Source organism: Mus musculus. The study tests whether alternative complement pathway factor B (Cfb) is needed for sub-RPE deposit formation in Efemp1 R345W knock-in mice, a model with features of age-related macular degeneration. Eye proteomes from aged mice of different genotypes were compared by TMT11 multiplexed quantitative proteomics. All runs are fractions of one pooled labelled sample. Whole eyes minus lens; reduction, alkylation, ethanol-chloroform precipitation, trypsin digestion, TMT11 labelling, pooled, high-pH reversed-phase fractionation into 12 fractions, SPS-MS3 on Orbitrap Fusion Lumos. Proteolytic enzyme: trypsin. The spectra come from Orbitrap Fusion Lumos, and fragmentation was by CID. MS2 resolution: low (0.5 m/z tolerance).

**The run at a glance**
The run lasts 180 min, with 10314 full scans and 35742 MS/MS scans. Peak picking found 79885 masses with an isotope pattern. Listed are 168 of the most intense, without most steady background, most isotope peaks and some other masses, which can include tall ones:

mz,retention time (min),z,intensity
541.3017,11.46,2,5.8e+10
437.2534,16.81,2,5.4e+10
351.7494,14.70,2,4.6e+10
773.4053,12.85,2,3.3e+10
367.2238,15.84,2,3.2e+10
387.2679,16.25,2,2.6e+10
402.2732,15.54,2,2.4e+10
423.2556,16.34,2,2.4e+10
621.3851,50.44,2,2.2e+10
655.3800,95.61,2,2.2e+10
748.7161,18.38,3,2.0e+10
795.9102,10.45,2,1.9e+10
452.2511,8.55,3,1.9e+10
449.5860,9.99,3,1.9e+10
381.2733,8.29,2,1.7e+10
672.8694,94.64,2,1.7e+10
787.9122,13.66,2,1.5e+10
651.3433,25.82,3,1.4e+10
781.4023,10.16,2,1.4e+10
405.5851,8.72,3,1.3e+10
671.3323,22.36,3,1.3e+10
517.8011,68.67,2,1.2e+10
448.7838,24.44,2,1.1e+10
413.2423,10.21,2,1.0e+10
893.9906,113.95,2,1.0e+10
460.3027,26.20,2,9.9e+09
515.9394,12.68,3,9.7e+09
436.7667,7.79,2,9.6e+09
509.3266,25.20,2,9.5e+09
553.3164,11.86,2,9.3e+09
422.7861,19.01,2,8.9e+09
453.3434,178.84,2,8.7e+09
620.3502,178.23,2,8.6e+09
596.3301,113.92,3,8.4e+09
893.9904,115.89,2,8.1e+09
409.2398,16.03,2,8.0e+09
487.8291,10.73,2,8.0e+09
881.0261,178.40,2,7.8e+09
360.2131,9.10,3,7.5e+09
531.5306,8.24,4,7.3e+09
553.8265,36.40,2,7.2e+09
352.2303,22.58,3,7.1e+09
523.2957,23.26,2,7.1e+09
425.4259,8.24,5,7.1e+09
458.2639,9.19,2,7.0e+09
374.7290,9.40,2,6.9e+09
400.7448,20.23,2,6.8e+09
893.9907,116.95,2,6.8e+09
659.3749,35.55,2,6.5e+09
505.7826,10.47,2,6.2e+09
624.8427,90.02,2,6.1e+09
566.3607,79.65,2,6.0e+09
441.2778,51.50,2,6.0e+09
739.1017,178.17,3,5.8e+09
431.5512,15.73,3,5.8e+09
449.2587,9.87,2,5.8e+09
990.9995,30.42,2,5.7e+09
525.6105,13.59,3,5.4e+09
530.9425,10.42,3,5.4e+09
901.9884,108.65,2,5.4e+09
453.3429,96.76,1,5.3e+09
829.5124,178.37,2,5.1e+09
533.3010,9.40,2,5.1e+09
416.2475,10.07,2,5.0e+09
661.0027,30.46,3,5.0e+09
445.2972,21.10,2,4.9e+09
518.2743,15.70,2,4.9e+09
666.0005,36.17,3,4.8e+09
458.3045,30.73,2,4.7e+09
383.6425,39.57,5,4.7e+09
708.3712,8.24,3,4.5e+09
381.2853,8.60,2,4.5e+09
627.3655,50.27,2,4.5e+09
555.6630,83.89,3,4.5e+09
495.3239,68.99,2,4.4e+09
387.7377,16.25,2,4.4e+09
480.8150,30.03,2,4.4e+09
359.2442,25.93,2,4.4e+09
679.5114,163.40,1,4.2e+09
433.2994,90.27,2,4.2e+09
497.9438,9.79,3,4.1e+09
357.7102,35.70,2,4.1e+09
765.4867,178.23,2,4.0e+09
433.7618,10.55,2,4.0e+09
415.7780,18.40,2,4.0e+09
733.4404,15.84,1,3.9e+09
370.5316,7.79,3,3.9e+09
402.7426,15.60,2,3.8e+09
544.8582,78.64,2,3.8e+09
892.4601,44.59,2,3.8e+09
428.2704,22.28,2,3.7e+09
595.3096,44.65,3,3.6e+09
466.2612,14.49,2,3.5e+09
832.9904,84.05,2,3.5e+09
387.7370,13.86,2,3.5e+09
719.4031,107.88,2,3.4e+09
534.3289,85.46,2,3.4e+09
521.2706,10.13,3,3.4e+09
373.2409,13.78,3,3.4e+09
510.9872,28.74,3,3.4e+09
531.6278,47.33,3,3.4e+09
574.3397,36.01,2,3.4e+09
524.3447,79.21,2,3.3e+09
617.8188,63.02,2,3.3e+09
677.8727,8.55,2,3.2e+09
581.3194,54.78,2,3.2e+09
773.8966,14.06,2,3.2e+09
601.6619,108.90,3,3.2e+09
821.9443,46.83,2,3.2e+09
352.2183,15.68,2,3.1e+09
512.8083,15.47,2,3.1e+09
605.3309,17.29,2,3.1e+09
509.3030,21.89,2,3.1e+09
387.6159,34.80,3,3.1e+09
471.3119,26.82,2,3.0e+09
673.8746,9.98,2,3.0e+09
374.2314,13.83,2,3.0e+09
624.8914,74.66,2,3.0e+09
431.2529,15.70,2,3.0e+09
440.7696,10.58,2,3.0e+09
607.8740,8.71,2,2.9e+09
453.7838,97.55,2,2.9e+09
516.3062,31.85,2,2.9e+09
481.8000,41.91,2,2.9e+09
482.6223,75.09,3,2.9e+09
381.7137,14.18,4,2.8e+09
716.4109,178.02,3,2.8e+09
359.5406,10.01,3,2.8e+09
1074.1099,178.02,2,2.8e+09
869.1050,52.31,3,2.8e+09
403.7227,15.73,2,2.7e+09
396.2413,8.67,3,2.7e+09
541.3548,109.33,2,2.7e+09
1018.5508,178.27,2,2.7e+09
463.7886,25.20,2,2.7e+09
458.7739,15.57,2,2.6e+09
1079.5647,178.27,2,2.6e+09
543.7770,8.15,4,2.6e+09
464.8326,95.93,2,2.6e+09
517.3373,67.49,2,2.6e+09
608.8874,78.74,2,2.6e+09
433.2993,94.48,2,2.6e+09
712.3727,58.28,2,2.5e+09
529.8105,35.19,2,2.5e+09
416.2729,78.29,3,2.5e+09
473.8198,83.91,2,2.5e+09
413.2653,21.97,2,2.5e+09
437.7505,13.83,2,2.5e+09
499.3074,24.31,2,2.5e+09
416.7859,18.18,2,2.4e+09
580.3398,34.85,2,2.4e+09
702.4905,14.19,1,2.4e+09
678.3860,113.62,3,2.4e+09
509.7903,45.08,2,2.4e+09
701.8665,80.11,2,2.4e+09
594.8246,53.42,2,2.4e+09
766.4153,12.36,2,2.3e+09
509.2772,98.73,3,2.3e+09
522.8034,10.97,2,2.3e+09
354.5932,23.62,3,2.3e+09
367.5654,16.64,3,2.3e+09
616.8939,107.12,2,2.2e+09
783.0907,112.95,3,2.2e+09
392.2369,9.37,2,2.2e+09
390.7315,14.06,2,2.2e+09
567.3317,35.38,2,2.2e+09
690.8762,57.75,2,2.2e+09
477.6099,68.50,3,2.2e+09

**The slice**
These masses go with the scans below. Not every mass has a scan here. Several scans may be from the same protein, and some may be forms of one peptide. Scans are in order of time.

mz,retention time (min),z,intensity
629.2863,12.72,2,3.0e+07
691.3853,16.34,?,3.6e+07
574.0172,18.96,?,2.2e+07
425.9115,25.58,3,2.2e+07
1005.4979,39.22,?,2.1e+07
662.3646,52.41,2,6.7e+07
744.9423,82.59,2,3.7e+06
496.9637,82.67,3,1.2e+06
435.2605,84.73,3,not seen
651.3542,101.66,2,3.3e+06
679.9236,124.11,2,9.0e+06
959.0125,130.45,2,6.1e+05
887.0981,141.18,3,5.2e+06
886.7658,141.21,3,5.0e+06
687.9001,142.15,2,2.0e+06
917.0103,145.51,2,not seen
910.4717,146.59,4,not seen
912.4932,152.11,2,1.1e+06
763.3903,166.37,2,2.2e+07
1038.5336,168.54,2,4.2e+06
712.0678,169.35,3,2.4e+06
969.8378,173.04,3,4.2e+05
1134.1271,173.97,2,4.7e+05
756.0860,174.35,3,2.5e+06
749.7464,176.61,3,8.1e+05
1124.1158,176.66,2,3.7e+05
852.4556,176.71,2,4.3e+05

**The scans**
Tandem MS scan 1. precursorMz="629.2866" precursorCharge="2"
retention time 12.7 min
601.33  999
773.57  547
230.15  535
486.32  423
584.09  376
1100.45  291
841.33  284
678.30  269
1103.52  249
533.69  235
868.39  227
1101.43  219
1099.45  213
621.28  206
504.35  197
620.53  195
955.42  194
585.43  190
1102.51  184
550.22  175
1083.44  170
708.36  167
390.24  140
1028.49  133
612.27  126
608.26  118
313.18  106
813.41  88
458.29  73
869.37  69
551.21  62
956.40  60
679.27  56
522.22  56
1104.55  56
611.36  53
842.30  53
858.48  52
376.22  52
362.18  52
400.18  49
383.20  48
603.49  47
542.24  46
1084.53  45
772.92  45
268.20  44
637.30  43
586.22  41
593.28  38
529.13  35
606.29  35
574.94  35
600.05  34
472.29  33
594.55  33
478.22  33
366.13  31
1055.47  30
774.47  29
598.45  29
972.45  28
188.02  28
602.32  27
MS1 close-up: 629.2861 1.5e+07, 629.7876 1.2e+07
Candidates, best first:
  (tmt)-C(cam)C(cam)AGYNQR 99%
Protein: Laminin subunit alpha-3 (Lama3, Q61789)
Annotated peaks: 637.30 = y5, 708.36 = y6, 868.39 = y7, 390.24 = b1, 550.22 = b2, 621.28 = b3, 678.30 = b4, 841.33 = b5, 955.42 = b6, 1083.44 = b7, 400.18 = y3-NH3, 362.18 = a1, 522.22 = a2, 593.28 = a3, 813.41 = a5, 1055.47 = a7, 620.53 = parent-H2O^2, 551.21 = b2 iso1, 679.27 = b4 iso1, 842.30 = b5 iso1, 869.37 = y7 iso1, 956.40 = b6 iso1, 1084.53 = b7 iso1

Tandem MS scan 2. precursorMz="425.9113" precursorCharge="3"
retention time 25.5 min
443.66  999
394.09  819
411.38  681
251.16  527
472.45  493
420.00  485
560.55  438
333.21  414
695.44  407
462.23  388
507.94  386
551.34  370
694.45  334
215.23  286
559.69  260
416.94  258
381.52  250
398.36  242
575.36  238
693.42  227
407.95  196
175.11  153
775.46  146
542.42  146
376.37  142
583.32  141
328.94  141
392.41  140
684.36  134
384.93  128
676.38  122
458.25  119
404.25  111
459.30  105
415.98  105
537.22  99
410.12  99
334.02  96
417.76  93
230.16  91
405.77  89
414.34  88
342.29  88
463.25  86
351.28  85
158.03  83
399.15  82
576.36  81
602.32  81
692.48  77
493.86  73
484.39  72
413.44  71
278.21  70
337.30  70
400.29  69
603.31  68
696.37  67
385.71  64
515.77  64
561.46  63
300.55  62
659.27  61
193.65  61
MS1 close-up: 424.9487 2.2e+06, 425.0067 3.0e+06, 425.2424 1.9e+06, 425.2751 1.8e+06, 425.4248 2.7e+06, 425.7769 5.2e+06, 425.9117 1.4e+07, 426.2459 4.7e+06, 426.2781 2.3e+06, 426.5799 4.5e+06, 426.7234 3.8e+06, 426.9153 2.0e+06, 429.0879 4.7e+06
Candidates, best first:
  (tmt)-RDVTLEASR 99%
Protein: Serine/threonine-protein phosphatase 2A 55 kDa regulatory subunit B gamma isoform (Ppp2r2c, Q8BG02) (or a close relative)
Annotated peaks: 175.11 = y1, 333.21 = y3, 462.23 = y4, 575.36 = y5, 676.38 = y6, 775.46 = y7, 193.65 = b1^2, 251.16 = b2^2, 351.28 = b4^2, 407.95 = b5^2, 472.45 = b6^2, 507.94 = b7^2, 551.34 = b8^2, 484.39 = b2-NH3, 583.32 = b3-NH3, 342.29 = b4-H2O^2, 542.42 = b8-H2O^2, 420.00 = parent-H2O^3, 463.25 = y4 iso1, 576.36 = y5 iso1

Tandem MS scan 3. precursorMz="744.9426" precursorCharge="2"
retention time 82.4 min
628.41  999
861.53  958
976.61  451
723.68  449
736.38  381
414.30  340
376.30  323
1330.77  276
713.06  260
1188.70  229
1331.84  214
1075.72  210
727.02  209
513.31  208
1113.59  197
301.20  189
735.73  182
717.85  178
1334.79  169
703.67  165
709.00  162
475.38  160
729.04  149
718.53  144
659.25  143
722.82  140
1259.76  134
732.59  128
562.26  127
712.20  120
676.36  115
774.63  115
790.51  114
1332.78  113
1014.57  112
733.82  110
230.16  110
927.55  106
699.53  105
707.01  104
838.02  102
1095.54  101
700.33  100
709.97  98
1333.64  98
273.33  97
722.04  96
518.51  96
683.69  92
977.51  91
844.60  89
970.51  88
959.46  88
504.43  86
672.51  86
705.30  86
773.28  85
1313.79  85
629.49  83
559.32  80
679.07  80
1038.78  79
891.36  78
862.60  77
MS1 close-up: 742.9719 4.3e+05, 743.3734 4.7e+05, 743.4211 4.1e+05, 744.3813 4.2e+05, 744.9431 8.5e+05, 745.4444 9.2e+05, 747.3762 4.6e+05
Candidates, best first:
  (tmt)-ALVDANNSVK(tmt) 99%
Protein: Laminin subunit alpha-3 (Lama3, Q61789)
Annotated peaks: 376.30 = y1, 475.38 = y2, 562.26 = y3, 676.36 = y4, 790.51 = y5, 861.53 = y6, 976.61 = y7, 1075.72 = y8, 1188.70 = y9, 301.20 = b1, 414.30 = b2, 513.31 = b3, 628.41 = b4, 699.53 = b5, 927.55 = b7, 1014.57 = b8, 1113.59 = b9, 1095.54 = b9-H2O, 273.33 = a1, 736.38 = parent-H2O^2, 629.49 = b4 iso1, 862.60 = y6 iso1, 977.51 = y7 iso1

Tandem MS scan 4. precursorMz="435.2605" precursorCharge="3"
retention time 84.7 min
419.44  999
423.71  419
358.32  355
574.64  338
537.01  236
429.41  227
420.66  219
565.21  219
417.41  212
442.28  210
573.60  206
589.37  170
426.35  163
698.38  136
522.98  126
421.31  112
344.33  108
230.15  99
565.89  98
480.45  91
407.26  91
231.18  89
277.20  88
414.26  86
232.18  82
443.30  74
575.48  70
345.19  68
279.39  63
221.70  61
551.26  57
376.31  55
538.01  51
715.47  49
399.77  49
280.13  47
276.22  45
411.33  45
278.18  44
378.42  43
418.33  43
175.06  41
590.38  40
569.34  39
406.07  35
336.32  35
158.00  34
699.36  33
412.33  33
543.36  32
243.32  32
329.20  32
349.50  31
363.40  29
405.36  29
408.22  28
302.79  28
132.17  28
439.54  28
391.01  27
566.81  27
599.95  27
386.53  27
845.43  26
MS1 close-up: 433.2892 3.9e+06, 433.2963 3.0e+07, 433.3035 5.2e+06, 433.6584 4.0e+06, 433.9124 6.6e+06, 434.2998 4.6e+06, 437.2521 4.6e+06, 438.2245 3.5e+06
Candidates, best first:
  (tmt)-VRTEFPLGR 99%
Protein: Matrilin-4 (Matn4, O89029)
Annotated peaks: 175.06 = y1, 442.28 = y4, 221.70 = y4^2, 589.37 = y5, 329.20 = b1, 715.47 = b4, 358.32 = b4^2, 480.45 = b6^2, 537.01 = b7^2, 565.21 = b8^2, 569.34 = b3-NH3, 429.41 = parent-H2O^3, 443.30 = y4 iso1, 590.38 = y5 iso1

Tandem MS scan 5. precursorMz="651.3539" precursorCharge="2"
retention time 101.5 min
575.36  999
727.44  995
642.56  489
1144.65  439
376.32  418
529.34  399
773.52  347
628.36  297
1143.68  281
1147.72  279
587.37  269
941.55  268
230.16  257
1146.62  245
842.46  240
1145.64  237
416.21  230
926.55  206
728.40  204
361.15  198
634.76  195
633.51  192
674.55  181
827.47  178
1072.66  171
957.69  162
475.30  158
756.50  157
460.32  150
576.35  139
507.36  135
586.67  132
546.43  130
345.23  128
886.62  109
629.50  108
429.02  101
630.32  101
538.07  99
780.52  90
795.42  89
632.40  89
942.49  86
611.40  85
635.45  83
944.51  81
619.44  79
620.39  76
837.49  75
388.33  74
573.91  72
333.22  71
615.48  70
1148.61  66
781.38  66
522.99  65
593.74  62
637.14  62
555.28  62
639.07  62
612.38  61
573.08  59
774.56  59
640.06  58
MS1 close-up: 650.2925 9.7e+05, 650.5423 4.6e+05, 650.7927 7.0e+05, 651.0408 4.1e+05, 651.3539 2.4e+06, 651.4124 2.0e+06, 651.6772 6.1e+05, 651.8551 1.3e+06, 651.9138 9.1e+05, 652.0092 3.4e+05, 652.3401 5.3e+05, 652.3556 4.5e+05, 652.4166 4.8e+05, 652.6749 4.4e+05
Candidates, best first:
  (tmt)-MVDGYMK(tmt) 99%
Protein: Histone-lysine N-methyltransferase Smyd1 (Smyd1, P97443)
Annotated peaks: 376.32 = y1, 507.36 = y2, 727.44 = y4, 842.46 = y5, 941.55 = y6, 361.15 = b1, 460.32 = b2, 575.36 = b3, 632.40 = b4, 795.42 = b5, 926.55 = b6, 333.22 = a1, 642.56 = parent-H2O^2, 576.35 = b3 iso1, 728.40 = y4 iso1, 942.49 = y6 iso1

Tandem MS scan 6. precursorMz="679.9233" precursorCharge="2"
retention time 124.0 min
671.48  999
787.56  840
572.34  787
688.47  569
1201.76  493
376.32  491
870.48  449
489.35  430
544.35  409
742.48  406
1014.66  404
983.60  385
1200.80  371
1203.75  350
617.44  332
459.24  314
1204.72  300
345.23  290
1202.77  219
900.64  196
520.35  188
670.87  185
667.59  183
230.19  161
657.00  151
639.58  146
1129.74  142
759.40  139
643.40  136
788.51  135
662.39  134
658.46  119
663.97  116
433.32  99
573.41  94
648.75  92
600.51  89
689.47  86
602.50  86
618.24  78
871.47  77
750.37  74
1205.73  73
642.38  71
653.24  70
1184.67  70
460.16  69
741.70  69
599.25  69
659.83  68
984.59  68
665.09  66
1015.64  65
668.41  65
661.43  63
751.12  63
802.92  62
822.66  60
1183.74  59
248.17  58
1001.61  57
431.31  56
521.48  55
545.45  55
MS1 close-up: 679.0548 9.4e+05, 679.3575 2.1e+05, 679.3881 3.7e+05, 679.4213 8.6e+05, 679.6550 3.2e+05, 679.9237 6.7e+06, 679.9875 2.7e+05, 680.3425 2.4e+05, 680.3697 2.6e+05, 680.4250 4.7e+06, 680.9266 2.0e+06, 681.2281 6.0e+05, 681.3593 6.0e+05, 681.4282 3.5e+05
Candidates, best first:
  (tmt)-DNIVAQLK(tmt) 99%
Protein: Interferon regulatory factor 6 (Irf6, P97431)
Annotated peaks: 376.32 = y1, 489.35 = y2, 617.44 = y3, 688.47 = y4, 787.56 = y5, 900.64 = y6, 1014.66 = y7, 345.23 = b1, 459.24 = b2, 572.34 = b3, 742.48 = b5, 870.48 = b6, 983.60 = b7, 431.31 = a2, 544.35 = a3, 643.40 = a4, 670.87 = parent-H2O^2, 460.16 = b2 iso1, 573.41 = b3 iso1, 618.24 = y3 iso1, 689.47 = y4 iso1, 788.51 = y5 iso1, 871.47 = b6 iso1, 984.59 = b7 iso1, 1015.64 = y7 iso1

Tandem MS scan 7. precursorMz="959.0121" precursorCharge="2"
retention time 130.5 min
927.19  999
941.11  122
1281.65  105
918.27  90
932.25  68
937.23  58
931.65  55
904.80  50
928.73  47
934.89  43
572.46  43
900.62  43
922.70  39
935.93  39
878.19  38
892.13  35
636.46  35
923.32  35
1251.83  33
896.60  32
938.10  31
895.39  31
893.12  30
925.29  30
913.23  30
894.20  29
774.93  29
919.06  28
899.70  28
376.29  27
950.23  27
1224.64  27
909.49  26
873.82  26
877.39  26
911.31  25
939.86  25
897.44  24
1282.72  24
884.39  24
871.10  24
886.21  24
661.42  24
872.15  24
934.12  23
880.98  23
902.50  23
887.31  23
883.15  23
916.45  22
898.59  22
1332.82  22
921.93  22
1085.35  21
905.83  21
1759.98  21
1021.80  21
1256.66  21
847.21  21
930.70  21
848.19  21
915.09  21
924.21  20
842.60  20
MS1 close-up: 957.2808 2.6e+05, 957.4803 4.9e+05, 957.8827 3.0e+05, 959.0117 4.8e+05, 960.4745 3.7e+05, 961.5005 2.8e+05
Candidates, best first: no peptide assigned

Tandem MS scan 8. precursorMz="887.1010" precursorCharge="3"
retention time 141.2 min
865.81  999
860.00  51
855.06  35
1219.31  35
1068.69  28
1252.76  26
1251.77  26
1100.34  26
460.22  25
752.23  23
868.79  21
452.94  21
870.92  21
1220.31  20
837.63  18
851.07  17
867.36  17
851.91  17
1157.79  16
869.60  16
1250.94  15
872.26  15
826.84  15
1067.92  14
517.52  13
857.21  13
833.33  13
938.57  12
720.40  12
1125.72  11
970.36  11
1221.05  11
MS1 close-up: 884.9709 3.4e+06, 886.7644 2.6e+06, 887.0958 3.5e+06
Candidates, best first:
  (tmt)-DDMEM(ox)C(cam)ELNLEETGLTRK(tmt) at M+1 70%
  (tmt)-DDM(ox)EMC(cam)ELNLEETGLTRK(tmt) at M+1 5%
  another sequence or form 25%
The site of the modification is ambiguous.
Protein: Unconventional myosin-VI (Myo6, Q64331), if the peptide is right
Annotated peaks (first sequence): 452.94 = y6^2, 752.23 = y11^2, 1100.34 = y16^2, 460.22 = b2, 868.79 = b12-H2O^2

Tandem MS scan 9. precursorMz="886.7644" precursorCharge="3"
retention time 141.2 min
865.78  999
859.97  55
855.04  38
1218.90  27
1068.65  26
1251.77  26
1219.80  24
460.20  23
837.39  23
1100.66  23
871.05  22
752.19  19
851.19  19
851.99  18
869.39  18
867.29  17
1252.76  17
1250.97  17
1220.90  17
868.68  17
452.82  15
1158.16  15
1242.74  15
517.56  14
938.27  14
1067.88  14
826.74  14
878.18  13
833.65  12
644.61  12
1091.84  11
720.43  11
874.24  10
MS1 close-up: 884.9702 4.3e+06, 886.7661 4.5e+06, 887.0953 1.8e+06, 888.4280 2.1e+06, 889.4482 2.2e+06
Candidates, best first:
  (tmt)-DDMEM(ox)C(cam)ELNLEETGLTRK(tmt) 65%
  (tmt)-DDM(ox)EMC(cam)ELNLEETGLTRK(tmt) 15%
  another sequence or form 20%
The site of the modification is ambiguous.
Protein: Unconventional myosin-VI (Myo6, Q64331), if the peptide is right
Annotated peaks (first sequence): 460.20 = b2

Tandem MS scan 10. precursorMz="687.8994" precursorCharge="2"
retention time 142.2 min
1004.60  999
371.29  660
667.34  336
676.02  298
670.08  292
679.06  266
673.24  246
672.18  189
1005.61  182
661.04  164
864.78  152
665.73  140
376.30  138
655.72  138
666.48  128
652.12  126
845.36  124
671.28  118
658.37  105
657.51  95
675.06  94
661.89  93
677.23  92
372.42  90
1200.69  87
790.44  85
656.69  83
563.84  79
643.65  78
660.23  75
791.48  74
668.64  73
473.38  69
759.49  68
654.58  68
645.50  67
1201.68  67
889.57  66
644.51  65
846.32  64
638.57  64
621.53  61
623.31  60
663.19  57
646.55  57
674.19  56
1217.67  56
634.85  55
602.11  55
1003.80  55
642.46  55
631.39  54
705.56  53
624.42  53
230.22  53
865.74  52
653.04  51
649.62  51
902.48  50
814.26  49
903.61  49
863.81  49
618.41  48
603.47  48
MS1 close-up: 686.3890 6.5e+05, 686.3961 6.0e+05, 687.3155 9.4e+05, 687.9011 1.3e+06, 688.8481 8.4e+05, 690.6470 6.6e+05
Candidates, best first:
  (tmt)-AATGFLVDPVR 99%
Protein: Plectin (Plec, Q9QXS1)
Annotated peaks: 371.29 = y3, 845.36 = y7, 902.48 = y8, 473.38 = b3, 790.44 = b6, 889.57 = b7, 1004.60 = b8, 1200.69 = b10, 679.06 = parent-H2O^2, 846.32 = y7 iso1, 1005.61 = b8 iso1, 1201.68 = b10 iso1

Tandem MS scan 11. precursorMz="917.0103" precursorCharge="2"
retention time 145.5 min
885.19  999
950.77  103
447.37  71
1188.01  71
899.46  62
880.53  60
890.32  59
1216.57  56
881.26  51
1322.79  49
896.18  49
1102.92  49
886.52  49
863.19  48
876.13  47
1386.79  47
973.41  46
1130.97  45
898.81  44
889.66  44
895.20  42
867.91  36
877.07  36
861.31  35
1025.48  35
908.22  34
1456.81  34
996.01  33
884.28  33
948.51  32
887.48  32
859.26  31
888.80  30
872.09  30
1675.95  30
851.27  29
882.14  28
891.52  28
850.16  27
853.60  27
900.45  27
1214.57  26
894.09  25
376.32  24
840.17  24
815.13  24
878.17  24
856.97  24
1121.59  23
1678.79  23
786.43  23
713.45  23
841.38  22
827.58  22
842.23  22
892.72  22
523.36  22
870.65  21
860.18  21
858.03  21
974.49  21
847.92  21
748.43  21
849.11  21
Candidates, best first:
  (tmt)-M(ox)GPSLQLIEGDAK(tmt) 90%
Protein: Conserved oligomeric Golgi complex subunit 4 (Cog4, Q8R1U1)
Annotated peaks: 376.32 = y1, 447.37 = y2, 748.43 = y5, 1456.81 = y12, 1386.79 = b11, 713.45 = b5-H2O

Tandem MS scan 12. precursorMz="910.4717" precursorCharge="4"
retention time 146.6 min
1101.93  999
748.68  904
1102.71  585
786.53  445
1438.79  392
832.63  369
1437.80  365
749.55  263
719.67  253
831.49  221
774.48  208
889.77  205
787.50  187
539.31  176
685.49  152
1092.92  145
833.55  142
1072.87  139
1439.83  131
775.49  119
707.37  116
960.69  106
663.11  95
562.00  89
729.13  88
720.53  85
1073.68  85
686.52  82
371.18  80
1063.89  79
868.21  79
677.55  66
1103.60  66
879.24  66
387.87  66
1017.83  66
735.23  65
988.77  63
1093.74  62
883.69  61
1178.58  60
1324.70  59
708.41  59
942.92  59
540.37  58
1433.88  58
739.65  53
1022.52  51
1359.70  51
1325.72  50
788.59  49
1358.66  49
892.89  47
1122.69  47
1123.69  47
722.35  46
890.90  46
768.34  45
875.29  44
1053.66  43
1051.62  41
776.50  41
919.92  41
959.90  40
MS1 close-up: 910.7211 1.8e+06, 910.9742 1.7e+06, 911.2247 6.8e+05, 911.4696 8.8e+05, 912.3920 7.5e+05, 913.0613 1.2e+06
Candidates, best first:
  (tmt)-EQVVTPPAASDIPADSPAPAPPGPTGSAGPPGPPGPR 90%
Protein: SH3-containing GRB2-like protein 3-interacting protein 1 (Sgip1, Q8VD37)
Annotated peaks: 677.55 = y7, 774.48 = y8, 387.87 = y8^2, 831.49 = y9, 748.68 = y17^2, 832.63 = y19^2, 868.21 = y20^2, 1017.83 = y23^2, 1101.93 = y25^2, 685.49 = b4, 786.53 = b5, 883.69 = b6, 1051.62 = b8, 1122.69 = b9, 562.00 = b9^2, 1324.70 = b11, 663.11 = b11^2, 1437.80 = b12, 719.67 = b12^2, 988.77 = b18^2, 1072.87 = b20^2, 686.52 = b4 iso1, 775.49 = y8 iso1, 787.50 = b5 iso1, 1438.79 = b12 iso1

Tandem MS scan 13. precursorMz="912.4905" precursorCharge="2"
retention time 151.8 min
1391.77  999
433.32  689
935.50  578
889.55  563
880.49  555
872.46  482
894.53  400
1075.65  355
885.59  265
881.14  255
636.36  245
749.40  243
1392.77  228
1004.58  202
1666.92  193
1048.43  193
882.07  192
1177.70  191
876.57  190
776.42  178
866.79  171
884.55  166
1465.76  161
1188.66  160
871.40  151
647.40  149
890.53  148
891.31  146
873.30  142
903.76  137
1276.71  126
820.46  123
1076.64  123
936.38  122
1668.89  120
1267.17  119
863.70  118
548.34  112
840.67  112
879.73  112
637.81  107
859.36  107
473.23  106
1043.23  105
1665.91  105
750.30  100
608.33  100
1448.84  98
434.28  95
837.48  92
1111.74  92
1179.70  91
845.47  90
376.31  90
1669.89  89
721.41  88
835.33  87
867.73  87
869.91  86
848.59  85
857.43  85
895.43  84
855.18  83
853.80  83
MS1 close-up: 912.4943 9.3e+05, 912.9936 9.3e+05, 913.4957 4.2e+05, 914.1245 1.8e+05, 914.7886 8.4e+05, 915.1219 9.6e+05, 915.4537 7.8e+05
Candidates, best first:
  (tmt)-ENYIADIEVDGK(tmt) 99%
Protein: Rho-related GTP-binding protein RhoC (Rhoc, Q62159)
Annotated peaks: 376.31 = y1, 433.32 = y2, 548.34 = y3, 647.40 = y4, 776.42 = y5, 889.55 = y6, 1004.58 = y7, 1075.65 = y8, 1188.66 = y9, 1465.76 = y11, 473.23 = b2, 636.36 = b3, 749.40 = b4, 820.46 = b5, 935.50 = b6, 1048.43 = b7, 1177.70 = b8, 1276.71 = b9, 1391.77 = b10, 1448.84 = b11, 608.33 = a3, 721.41 = a4, 903.76 = parent-H2O^2, 434.28 = y2 iso1, 750.30 = b4 iso1, 890.53 = y6 iso1, 936.38 = b6 iso1, 1076.64 = y8 iso1, 1392.77 = b10 iso1

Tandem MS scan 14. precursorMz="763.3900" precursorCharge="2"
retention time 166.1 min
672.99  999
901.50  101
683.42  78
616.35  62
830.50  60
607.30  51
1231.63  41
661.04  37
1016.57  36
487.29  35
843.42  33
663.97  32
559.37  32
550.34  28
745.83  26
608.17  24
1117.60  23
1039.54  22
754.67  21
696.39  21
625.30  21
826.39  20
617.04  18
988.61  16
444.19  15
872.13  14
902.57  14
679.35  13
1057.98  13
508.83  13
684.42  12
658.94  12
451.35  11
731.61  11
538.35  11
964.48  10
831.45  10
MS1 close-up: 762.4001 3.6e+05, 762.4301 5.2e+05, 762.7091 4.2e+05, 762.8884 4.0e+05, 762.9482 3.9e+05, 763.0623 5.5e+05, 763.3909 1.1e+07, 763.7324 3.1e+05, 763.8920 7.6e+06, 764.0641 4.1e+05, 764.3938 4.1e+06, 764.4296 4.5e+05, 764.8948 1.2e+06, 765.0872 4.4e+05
Candidates, best first:
  (tmt)-QEPVFADTNLY 99%
Protein: Histone-lysine N-methyltransferase Smyd1 (Smyd1, P97443)
Annotated peaks: 625.30 = y5, 696.39 = y6, 843.42 = y7, 1039.54 = y9, 487.29 = b2, 683.42 = b4, 830.50 = b5, 901.50 = b6, 1016.57 = b7, 1117.60 = b8, 1231.63 = b9, 607.30 = y5-H2O, 826.39 = y7-NH3, 608.17 = y5-H2O iso1, 684.42 = b4 iso1, 831.45 = b5 iso1, 902.57 = b6 iso1

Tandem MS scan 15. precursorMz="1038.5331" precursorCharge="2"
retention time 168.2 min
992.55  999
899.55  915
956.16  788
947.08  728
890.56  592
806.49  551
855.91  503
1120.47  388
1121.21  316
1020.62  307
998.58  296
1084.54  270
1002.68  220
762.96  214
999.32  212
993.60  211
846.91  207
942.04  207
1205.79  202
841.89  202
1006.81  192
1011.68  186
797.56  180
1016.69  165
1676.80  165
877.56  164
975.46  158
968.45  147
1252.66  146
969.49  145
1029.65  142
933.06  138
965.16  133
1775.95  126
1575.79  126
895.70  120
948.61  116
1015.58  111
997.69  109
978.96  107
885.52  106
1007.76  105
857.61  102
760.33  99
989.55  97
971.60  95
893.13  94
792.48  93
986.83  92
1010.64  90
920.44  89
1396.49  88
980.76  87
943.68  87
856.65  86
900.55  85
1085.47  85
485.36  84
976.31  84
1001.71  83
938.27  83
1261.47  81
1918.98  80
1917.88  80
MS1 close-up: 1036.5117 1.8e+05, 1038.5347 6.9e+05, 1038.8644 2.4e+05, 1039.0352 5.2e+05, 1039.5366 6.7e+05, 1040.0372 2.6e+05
Candidates, best first:
  (tmt)-AVTGYRDPYSGQSVSLF 99%
Protein: Plectin (Plec, Q9QXS1)
Annotated peaks: 1084.54 = y10, 1575.79 = y14, 1676.80 = y15, 1775.95 = y16, 877.56 = b6, 992.55 = b7, 1252.66 = b9, 762.96 = b12^2, 806.49 = b13^2, 855.91 = b14^2, 899.55 = b15^2, 956.16 = b16^2, 975.46 = b7-NH3, 1029.65 = parent-H2O^2, 976.31 = b7-NH3 iso1, 993.60 = b7 iso1, 1085.47 = y10 iso1

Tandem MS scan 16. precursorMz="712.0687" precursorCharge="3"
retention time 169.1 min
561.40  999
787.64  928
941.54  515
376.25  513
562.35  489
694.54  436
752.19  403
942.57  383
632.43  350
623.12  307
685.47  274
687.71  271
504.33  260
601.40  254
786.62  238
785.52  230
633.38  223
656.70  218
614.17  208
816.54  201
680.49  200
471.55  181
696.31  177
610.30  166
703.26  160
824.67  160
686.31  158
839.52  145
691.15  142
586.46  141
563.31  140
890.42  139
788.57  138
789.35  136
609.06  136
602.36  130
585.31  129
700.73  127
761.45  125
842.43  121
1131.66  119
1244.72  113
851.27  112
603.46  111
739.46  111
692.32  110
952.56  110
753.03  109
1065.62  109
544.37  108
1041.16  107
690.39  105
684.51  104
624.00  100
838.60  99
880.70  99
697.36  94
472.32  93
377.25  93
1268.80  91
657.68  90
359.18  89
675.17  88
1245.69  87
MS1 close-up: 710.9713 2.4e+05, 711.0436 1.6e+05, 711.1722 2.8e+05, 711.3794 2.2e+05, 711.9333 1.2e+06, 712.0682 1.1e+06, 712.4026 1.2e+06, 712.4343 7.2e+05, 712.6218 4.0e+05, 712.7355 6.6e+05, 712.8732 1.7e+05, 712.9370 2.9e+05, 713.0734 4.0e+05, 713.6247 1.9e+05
Candidates, best first:
  (tmt)-GTNVIAGVW(kyn)LEEAGQK(tmt) 90%
Protein: Plectin (Plec, Q9QXS1)
Annotated peaks: 376.25 = y1, 504.33 = y2, 561.40 = y3, 632.43 = y4, 761.45 = y5, 890.42 = y6, 601.40 = b4, 785.52 = b6, 842.43 = b7, 941.54 = b8, 471.55 = b8^2, 1131.66 = b9, 1244.72 = b10, 623.12 = b10^2, 687.71 = b11^2, 752.19 = b12^2, 787.64 = b13^2, 544.37 = y3-NH3, 377.25 = y1 iso1, 562.35 = y3 iso1, 602.36 = b4 iso1, 942.57 = b8 iso1, 1245.69 = b10 iso1

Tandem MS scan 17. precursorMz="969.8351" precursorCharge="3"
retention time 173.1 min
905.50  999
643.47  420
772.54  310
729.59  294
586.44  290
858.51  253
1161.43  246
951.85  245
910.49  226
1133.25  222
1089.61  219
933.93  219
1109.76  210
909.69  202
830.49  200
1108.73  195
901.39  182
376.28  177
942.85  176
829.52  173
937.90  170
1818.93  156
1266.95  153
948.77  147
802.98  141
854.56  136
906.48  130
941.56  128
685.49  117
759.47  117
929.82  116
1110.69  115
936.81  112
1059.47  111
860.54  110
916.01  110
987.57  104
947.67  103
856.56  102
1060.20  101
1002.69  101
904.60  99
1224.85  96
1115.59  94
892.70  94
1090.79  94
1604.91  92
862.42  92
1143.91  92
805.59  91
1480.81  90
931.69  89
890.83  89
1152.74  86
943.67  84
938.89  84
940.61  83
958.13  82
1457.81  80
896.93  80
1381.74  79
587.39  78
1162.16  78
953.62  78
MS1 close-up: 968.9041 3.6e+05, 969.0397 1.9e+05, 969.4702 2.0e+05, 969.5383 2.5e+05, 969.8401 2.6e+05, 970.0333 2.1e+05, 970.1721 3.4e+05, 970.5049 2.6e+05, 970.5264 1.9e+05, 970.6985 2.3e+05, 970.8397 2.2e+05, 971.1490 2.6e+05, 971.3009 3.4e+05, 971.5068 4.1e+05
Candidates, best first:
  (tmt)-SSQQVVEQDNLFDVSTEEGPIK(tmt) 99%
Protein: Protein RRP5 homolog (Pdcd11, Q6NS46)
Annotated peaks: 376.28 = y1, 586.44 = y3, 643.47 = y4, 772.54 = y5, 1002.69 = y7, 1089.61 = y8, 896.93 = y14^2, 759.47 = b5, 858.51 = b6, 987.57 = b7, 1115.59 = b8, 1457.81 = b11, 729.59 = b11^2, 1604.91 = b12, 802.98 = b12^2, 860.54 = b13^2, 1818.93 = b14, 953.62 = b15^2, 1133.25 = b18^2, 1161.43 = b19^2, 1266.95 = b21^2, 1152.74 = b19-H2O^2, 830.49 = a6 or y13-H2O^2, 587.39 = y3 iso1, 1090.79 = y8 iso1

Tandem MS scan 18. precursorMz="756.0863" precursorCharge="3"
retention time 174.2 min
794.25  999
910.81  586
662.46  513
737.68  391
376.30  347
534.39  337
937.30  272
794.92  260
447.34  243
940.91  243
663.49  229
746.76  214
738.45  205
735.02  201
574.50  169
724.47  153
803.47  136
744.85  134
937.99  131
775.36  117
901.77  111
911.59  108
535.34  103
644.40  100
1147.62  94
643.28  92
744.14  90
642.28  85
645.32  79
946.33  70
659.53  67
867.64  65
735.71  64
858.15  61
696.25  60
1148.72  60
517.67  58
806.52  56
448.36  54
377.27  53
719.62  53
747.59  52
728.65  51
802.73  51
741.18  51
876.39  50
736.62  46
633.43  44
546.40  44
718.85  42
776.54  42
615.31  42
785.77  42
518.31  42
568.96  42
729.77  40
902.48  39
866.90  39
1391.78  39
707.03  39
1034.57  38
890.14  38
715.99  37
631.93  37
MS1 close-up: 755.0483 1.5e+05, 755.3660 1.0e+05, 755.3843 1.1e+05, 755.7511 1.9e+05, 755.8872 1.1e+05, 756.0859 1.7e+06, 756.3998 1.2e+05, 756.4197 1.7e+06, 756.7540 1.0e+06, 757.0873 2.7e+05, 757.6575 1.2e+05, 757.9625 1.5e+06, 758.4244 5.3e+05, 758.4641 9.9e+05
Candidates, best first:
  (tmt)-AQTLYNNIDQTIQSAK(tmt) 99%
Protein: Laminin subunit alpha-3 (Lama3, Q61789)
Annotated peaks: 376.30 = y1, 447.34 = y2, 534.39 = y3, 662.46 = y4, 643.28 = b4, 806.52 = b5, 1034.57 = b7, 1147.62 = b8, 574.50 = b8^2, 631.93 = b9^2, 746.76 = b11^2, 866.90 = b13^2, 910.81 = b14^2, 644.40 = y4-H2O, 902.48 = b6-H2O, 737.68 = b11-H2O^2, 794.25 = b12-H2O^2, 858.15 = b13-H2O^2, 901.77 = b14-H2O^2, 937.30 = b15-H2O^2, 377.27 = y1 iso1, 448.36 = y2 iso1, 535.34 = y3 iso1, 663.49 = y4 iso1, 1148.72 = b8 iso1

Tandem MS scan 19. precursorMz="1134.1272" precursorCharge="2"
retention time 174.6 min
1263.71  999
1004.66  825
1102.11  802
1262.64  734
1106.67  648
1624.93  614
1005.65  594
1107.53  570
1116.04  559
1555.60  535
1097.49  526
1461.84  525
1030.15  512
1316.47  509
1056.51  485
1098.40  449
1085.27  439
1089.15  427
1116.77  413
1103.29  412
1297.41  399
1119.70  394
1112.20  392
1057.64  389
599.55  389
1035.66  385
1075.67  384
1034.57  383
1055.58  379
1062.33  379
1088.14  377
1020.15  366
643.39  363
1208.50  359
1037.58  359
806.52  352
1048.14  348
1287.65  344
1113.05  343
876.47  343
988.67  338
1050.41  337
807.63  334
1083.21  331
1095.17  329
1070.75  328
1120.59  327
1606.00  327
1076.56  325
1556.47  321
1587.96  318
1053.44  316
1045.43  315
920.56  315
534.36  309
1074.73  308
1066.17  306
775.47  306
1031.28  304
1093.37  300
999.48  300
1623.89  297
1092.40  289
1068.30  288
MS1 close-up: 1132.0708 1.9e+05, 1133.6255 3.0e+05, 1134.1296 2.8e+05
Candidates, best first:
  (tmt)-AQTLYNNIDQTIQSAK(tmt) at M+1 98%
Protein: Laminin subunit alpha-3 (Lama3, Q61789)
Annotated peaks: 534.36 = y3, 775.47 = y5, 876.47 = y6, 1004.66 = y7, 1119.70 = y8, 1623.89 = y12, 643.39 = b4, 806.52 = b5, 920.56 = b6, 1034.57 = b7, 1262.64 = b9, 1005.65 = y7 iso1, 1120.59 = y8 iso1

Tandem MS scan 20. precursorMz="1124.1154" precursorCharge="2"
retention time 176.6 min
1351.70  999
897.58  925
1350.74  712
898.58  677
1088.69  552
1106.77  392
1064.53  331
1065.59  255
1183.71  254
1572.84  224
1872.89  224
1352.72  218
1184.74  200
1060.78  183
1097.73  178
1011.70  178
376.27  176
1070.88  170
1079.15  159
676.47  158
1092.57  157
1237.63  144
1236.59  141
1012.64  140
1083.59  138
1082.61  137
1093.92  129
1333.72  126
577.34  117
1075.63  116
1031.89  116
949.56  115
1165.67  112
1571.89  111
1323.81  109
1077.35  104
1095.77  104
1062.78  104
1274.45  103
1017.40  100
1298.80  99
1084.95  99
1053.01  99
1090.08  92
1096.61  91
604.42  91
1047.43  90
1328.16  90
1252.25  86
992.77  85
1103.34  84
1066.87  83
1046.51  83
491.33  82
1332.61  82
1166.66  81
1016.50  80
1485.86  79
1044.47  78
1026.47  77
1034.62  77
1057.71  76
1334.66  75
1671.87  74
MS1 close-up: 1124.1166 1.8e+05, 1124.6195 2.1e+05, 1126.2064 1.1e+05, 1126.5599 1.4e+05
Candidates, best first:
  (tmt)-FSLVSGEDTANPPVIDK(tmt) 99%
Protein: Intermembrane lipid transfer protein VPS13C (Vps13c, Q8BX70)
Annotated peaks: 376.27 = y1, 491.33 = y2, 604.42 = y3, 897.58 = y6, 1011.70 = y7, 1082.61 = y8, 1183.71 = y9, 1298.80 = y10, 1571.89 = y13, 577.34 = b3, 676.47 = b4, 949.56 = b7, 1064.53 = b8, 1236.59 = b10, 1350.74 = b11, 1046.51 = b8-H2O, 1332.61 = b11-H2O, 1333.72 = b11-NH3, 1165.67 = b9 or y9-H2O, 898.58 = y6 iso1, 1012.64 = y7 iso1, 1184.74 = y9 iso1, 1334.66 = b11-NH3 iso1

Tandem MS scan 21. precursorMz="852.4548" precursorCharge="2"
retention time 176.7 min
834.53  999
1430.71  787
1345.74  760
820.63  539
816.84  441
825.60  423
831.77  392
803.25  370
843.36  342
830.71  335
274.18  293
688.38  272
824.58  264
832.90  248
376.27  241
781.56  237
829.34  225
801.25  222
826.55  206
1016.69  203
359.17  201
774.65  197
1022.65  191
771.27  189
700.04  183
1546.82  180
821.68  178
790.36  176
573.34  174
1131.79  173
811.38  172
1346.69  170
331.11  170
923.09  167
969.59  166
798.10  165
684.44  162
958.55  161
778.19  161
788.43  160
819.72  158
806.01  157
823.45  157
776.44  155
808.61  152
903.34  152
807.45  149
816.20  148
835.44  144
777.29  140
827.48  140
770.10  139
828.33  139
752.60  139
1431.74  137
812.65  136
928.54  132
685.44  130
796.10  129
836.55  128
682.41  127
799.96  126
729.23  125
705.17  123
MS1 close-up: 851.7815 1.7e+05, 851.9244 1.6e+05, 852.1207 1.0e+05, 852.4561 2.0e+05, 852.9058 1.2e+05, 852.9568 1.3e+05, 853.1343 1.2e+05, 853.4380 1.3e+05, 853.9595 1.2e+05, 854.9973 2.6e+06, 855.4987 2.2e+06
Candidates, best first:
  (tmt)-EPLIVFEEEDVR 90%
Protein: Cadherin-11 (Cdh11, P55288)
Annotated peaks: 274.18 = y2, 776.44 = y6, 1345.74 = y11, 359.17 = b1, 682.41 = b4, 781.56 = b5, 928.54 = b6, 1430.71 = b10, 843.36 = parent-H2O^2, 1346.69 = y11 iso1, 1431.74 = b10 iso1

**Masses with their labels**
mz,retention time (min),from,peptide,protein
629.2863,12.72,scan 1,(tmt)-C(cam)C(cam)AGYNQR,Lama3
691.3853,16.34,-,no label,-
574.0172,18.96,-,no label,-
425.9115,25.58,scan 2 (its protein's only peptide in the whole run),(tmt)-RDVTLEASR,Ppp2r2c (or a close relative) (rests on one peptide)
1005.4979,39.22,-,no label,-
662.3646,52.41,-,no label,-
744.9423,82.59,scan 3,(tmt)-ALVDANNSVK(tmt),Lama3
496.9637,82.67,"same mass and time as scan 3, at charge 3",(tmt)-ALVDANNSVK(tmt),Lama3
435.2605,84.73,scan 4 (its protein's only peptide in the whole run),(tmt)-VRTEFPLGR,Matn4 (rests on one peptide)
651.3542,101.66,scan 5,(tmt)-MVDGYMK(tmt),Smyd1
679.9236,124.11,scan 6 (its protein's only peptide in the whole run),(tmt)-DNIVAQLK(tmt),Irf6 (rests on one peptide)
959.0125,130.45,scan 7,no label,-
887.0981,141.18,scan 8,(tmt)-DDMEM(ox)C(cam)ELNLEETGLTRK(tmt) at M+1 (uncertain),"Myo6, if the peptide is right"
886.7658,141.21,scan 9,(tmt)-DDMEM(ox)C(cam)ELNLEETGLTRK(tmt) (uncertain),"Myo6, if the peptide is right"
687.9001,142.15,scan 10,(tmt)-AATGFLVDPVR,Plec
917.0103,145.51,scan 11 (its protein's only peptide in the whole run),(tmt)-M(ox)GPSLQLIEGDAK(tmt),Cog4 (rests on one peptide)
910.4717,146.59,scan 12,(tmt)-EQVVTPPAASDIPADSPAPAPPGPTGSAGPPGPPGPR,Sgip1
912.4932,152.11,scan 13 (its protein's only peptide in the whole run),(tmt)-ENYIADIEVDGK(tmt),Rhoc (rests on one peptide)
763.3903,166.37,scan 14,(tmt)-QEPVFADTNLY,Smyd1
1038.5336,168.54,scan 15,(tmt)-AVTGYRDPYSGQSVSLF,Plec
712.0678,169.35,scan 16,(tmt)-GTNVIAGVW(kyn)LEEAGQK(tmt),Plec
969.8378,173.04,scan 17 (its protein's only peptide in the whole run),(tmt)-SSQQVVEQDNLFDVSTEEGPIK(tmt),Pdcd11 (rests on one peptide)
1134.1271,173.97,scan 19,(tmt)-AQTLYNNIDQTIQSAK(tmt) at M+1,Lama3
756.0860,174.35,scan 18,(tmt)-AQTLYNNIDQTIQSAK(tmt),Lama3
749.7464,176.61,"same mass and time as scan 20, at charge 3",(tmt)-FSLVSGEDTANPPVIDK(tmt),Vps13c
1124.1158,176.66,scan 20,(tmt)-FSLVSGEDTANPPVIDK(tmt),Vps13c
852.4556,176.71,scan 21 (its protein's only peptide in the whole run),(tmt)-EPLIVFEEEDVR,Cdh11 (rests on one peptide)

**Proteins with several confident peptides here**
- Scans 1, 3, 18 and 19: 3 peptides of Laminin subunit alpha-3 (Lama3, Q61789). These scans cover residues 330-337, 1913-1928 and 2327-2336 of its 3330 residues.
- Scans 5 and 14: 2 peptides of Histone-lysine N-methyltransferase Smyd1 (Smyd1, P97443). These scans cover residues 339-349 and 377-383 of its 490 residues.
- Scans 10, 15 and 16: 3 peptides of Plectin (Plec, Q9QXS1). These scans cover residues 3166-3181, 3245-3261 and 3537-3547 of its 4691 residues.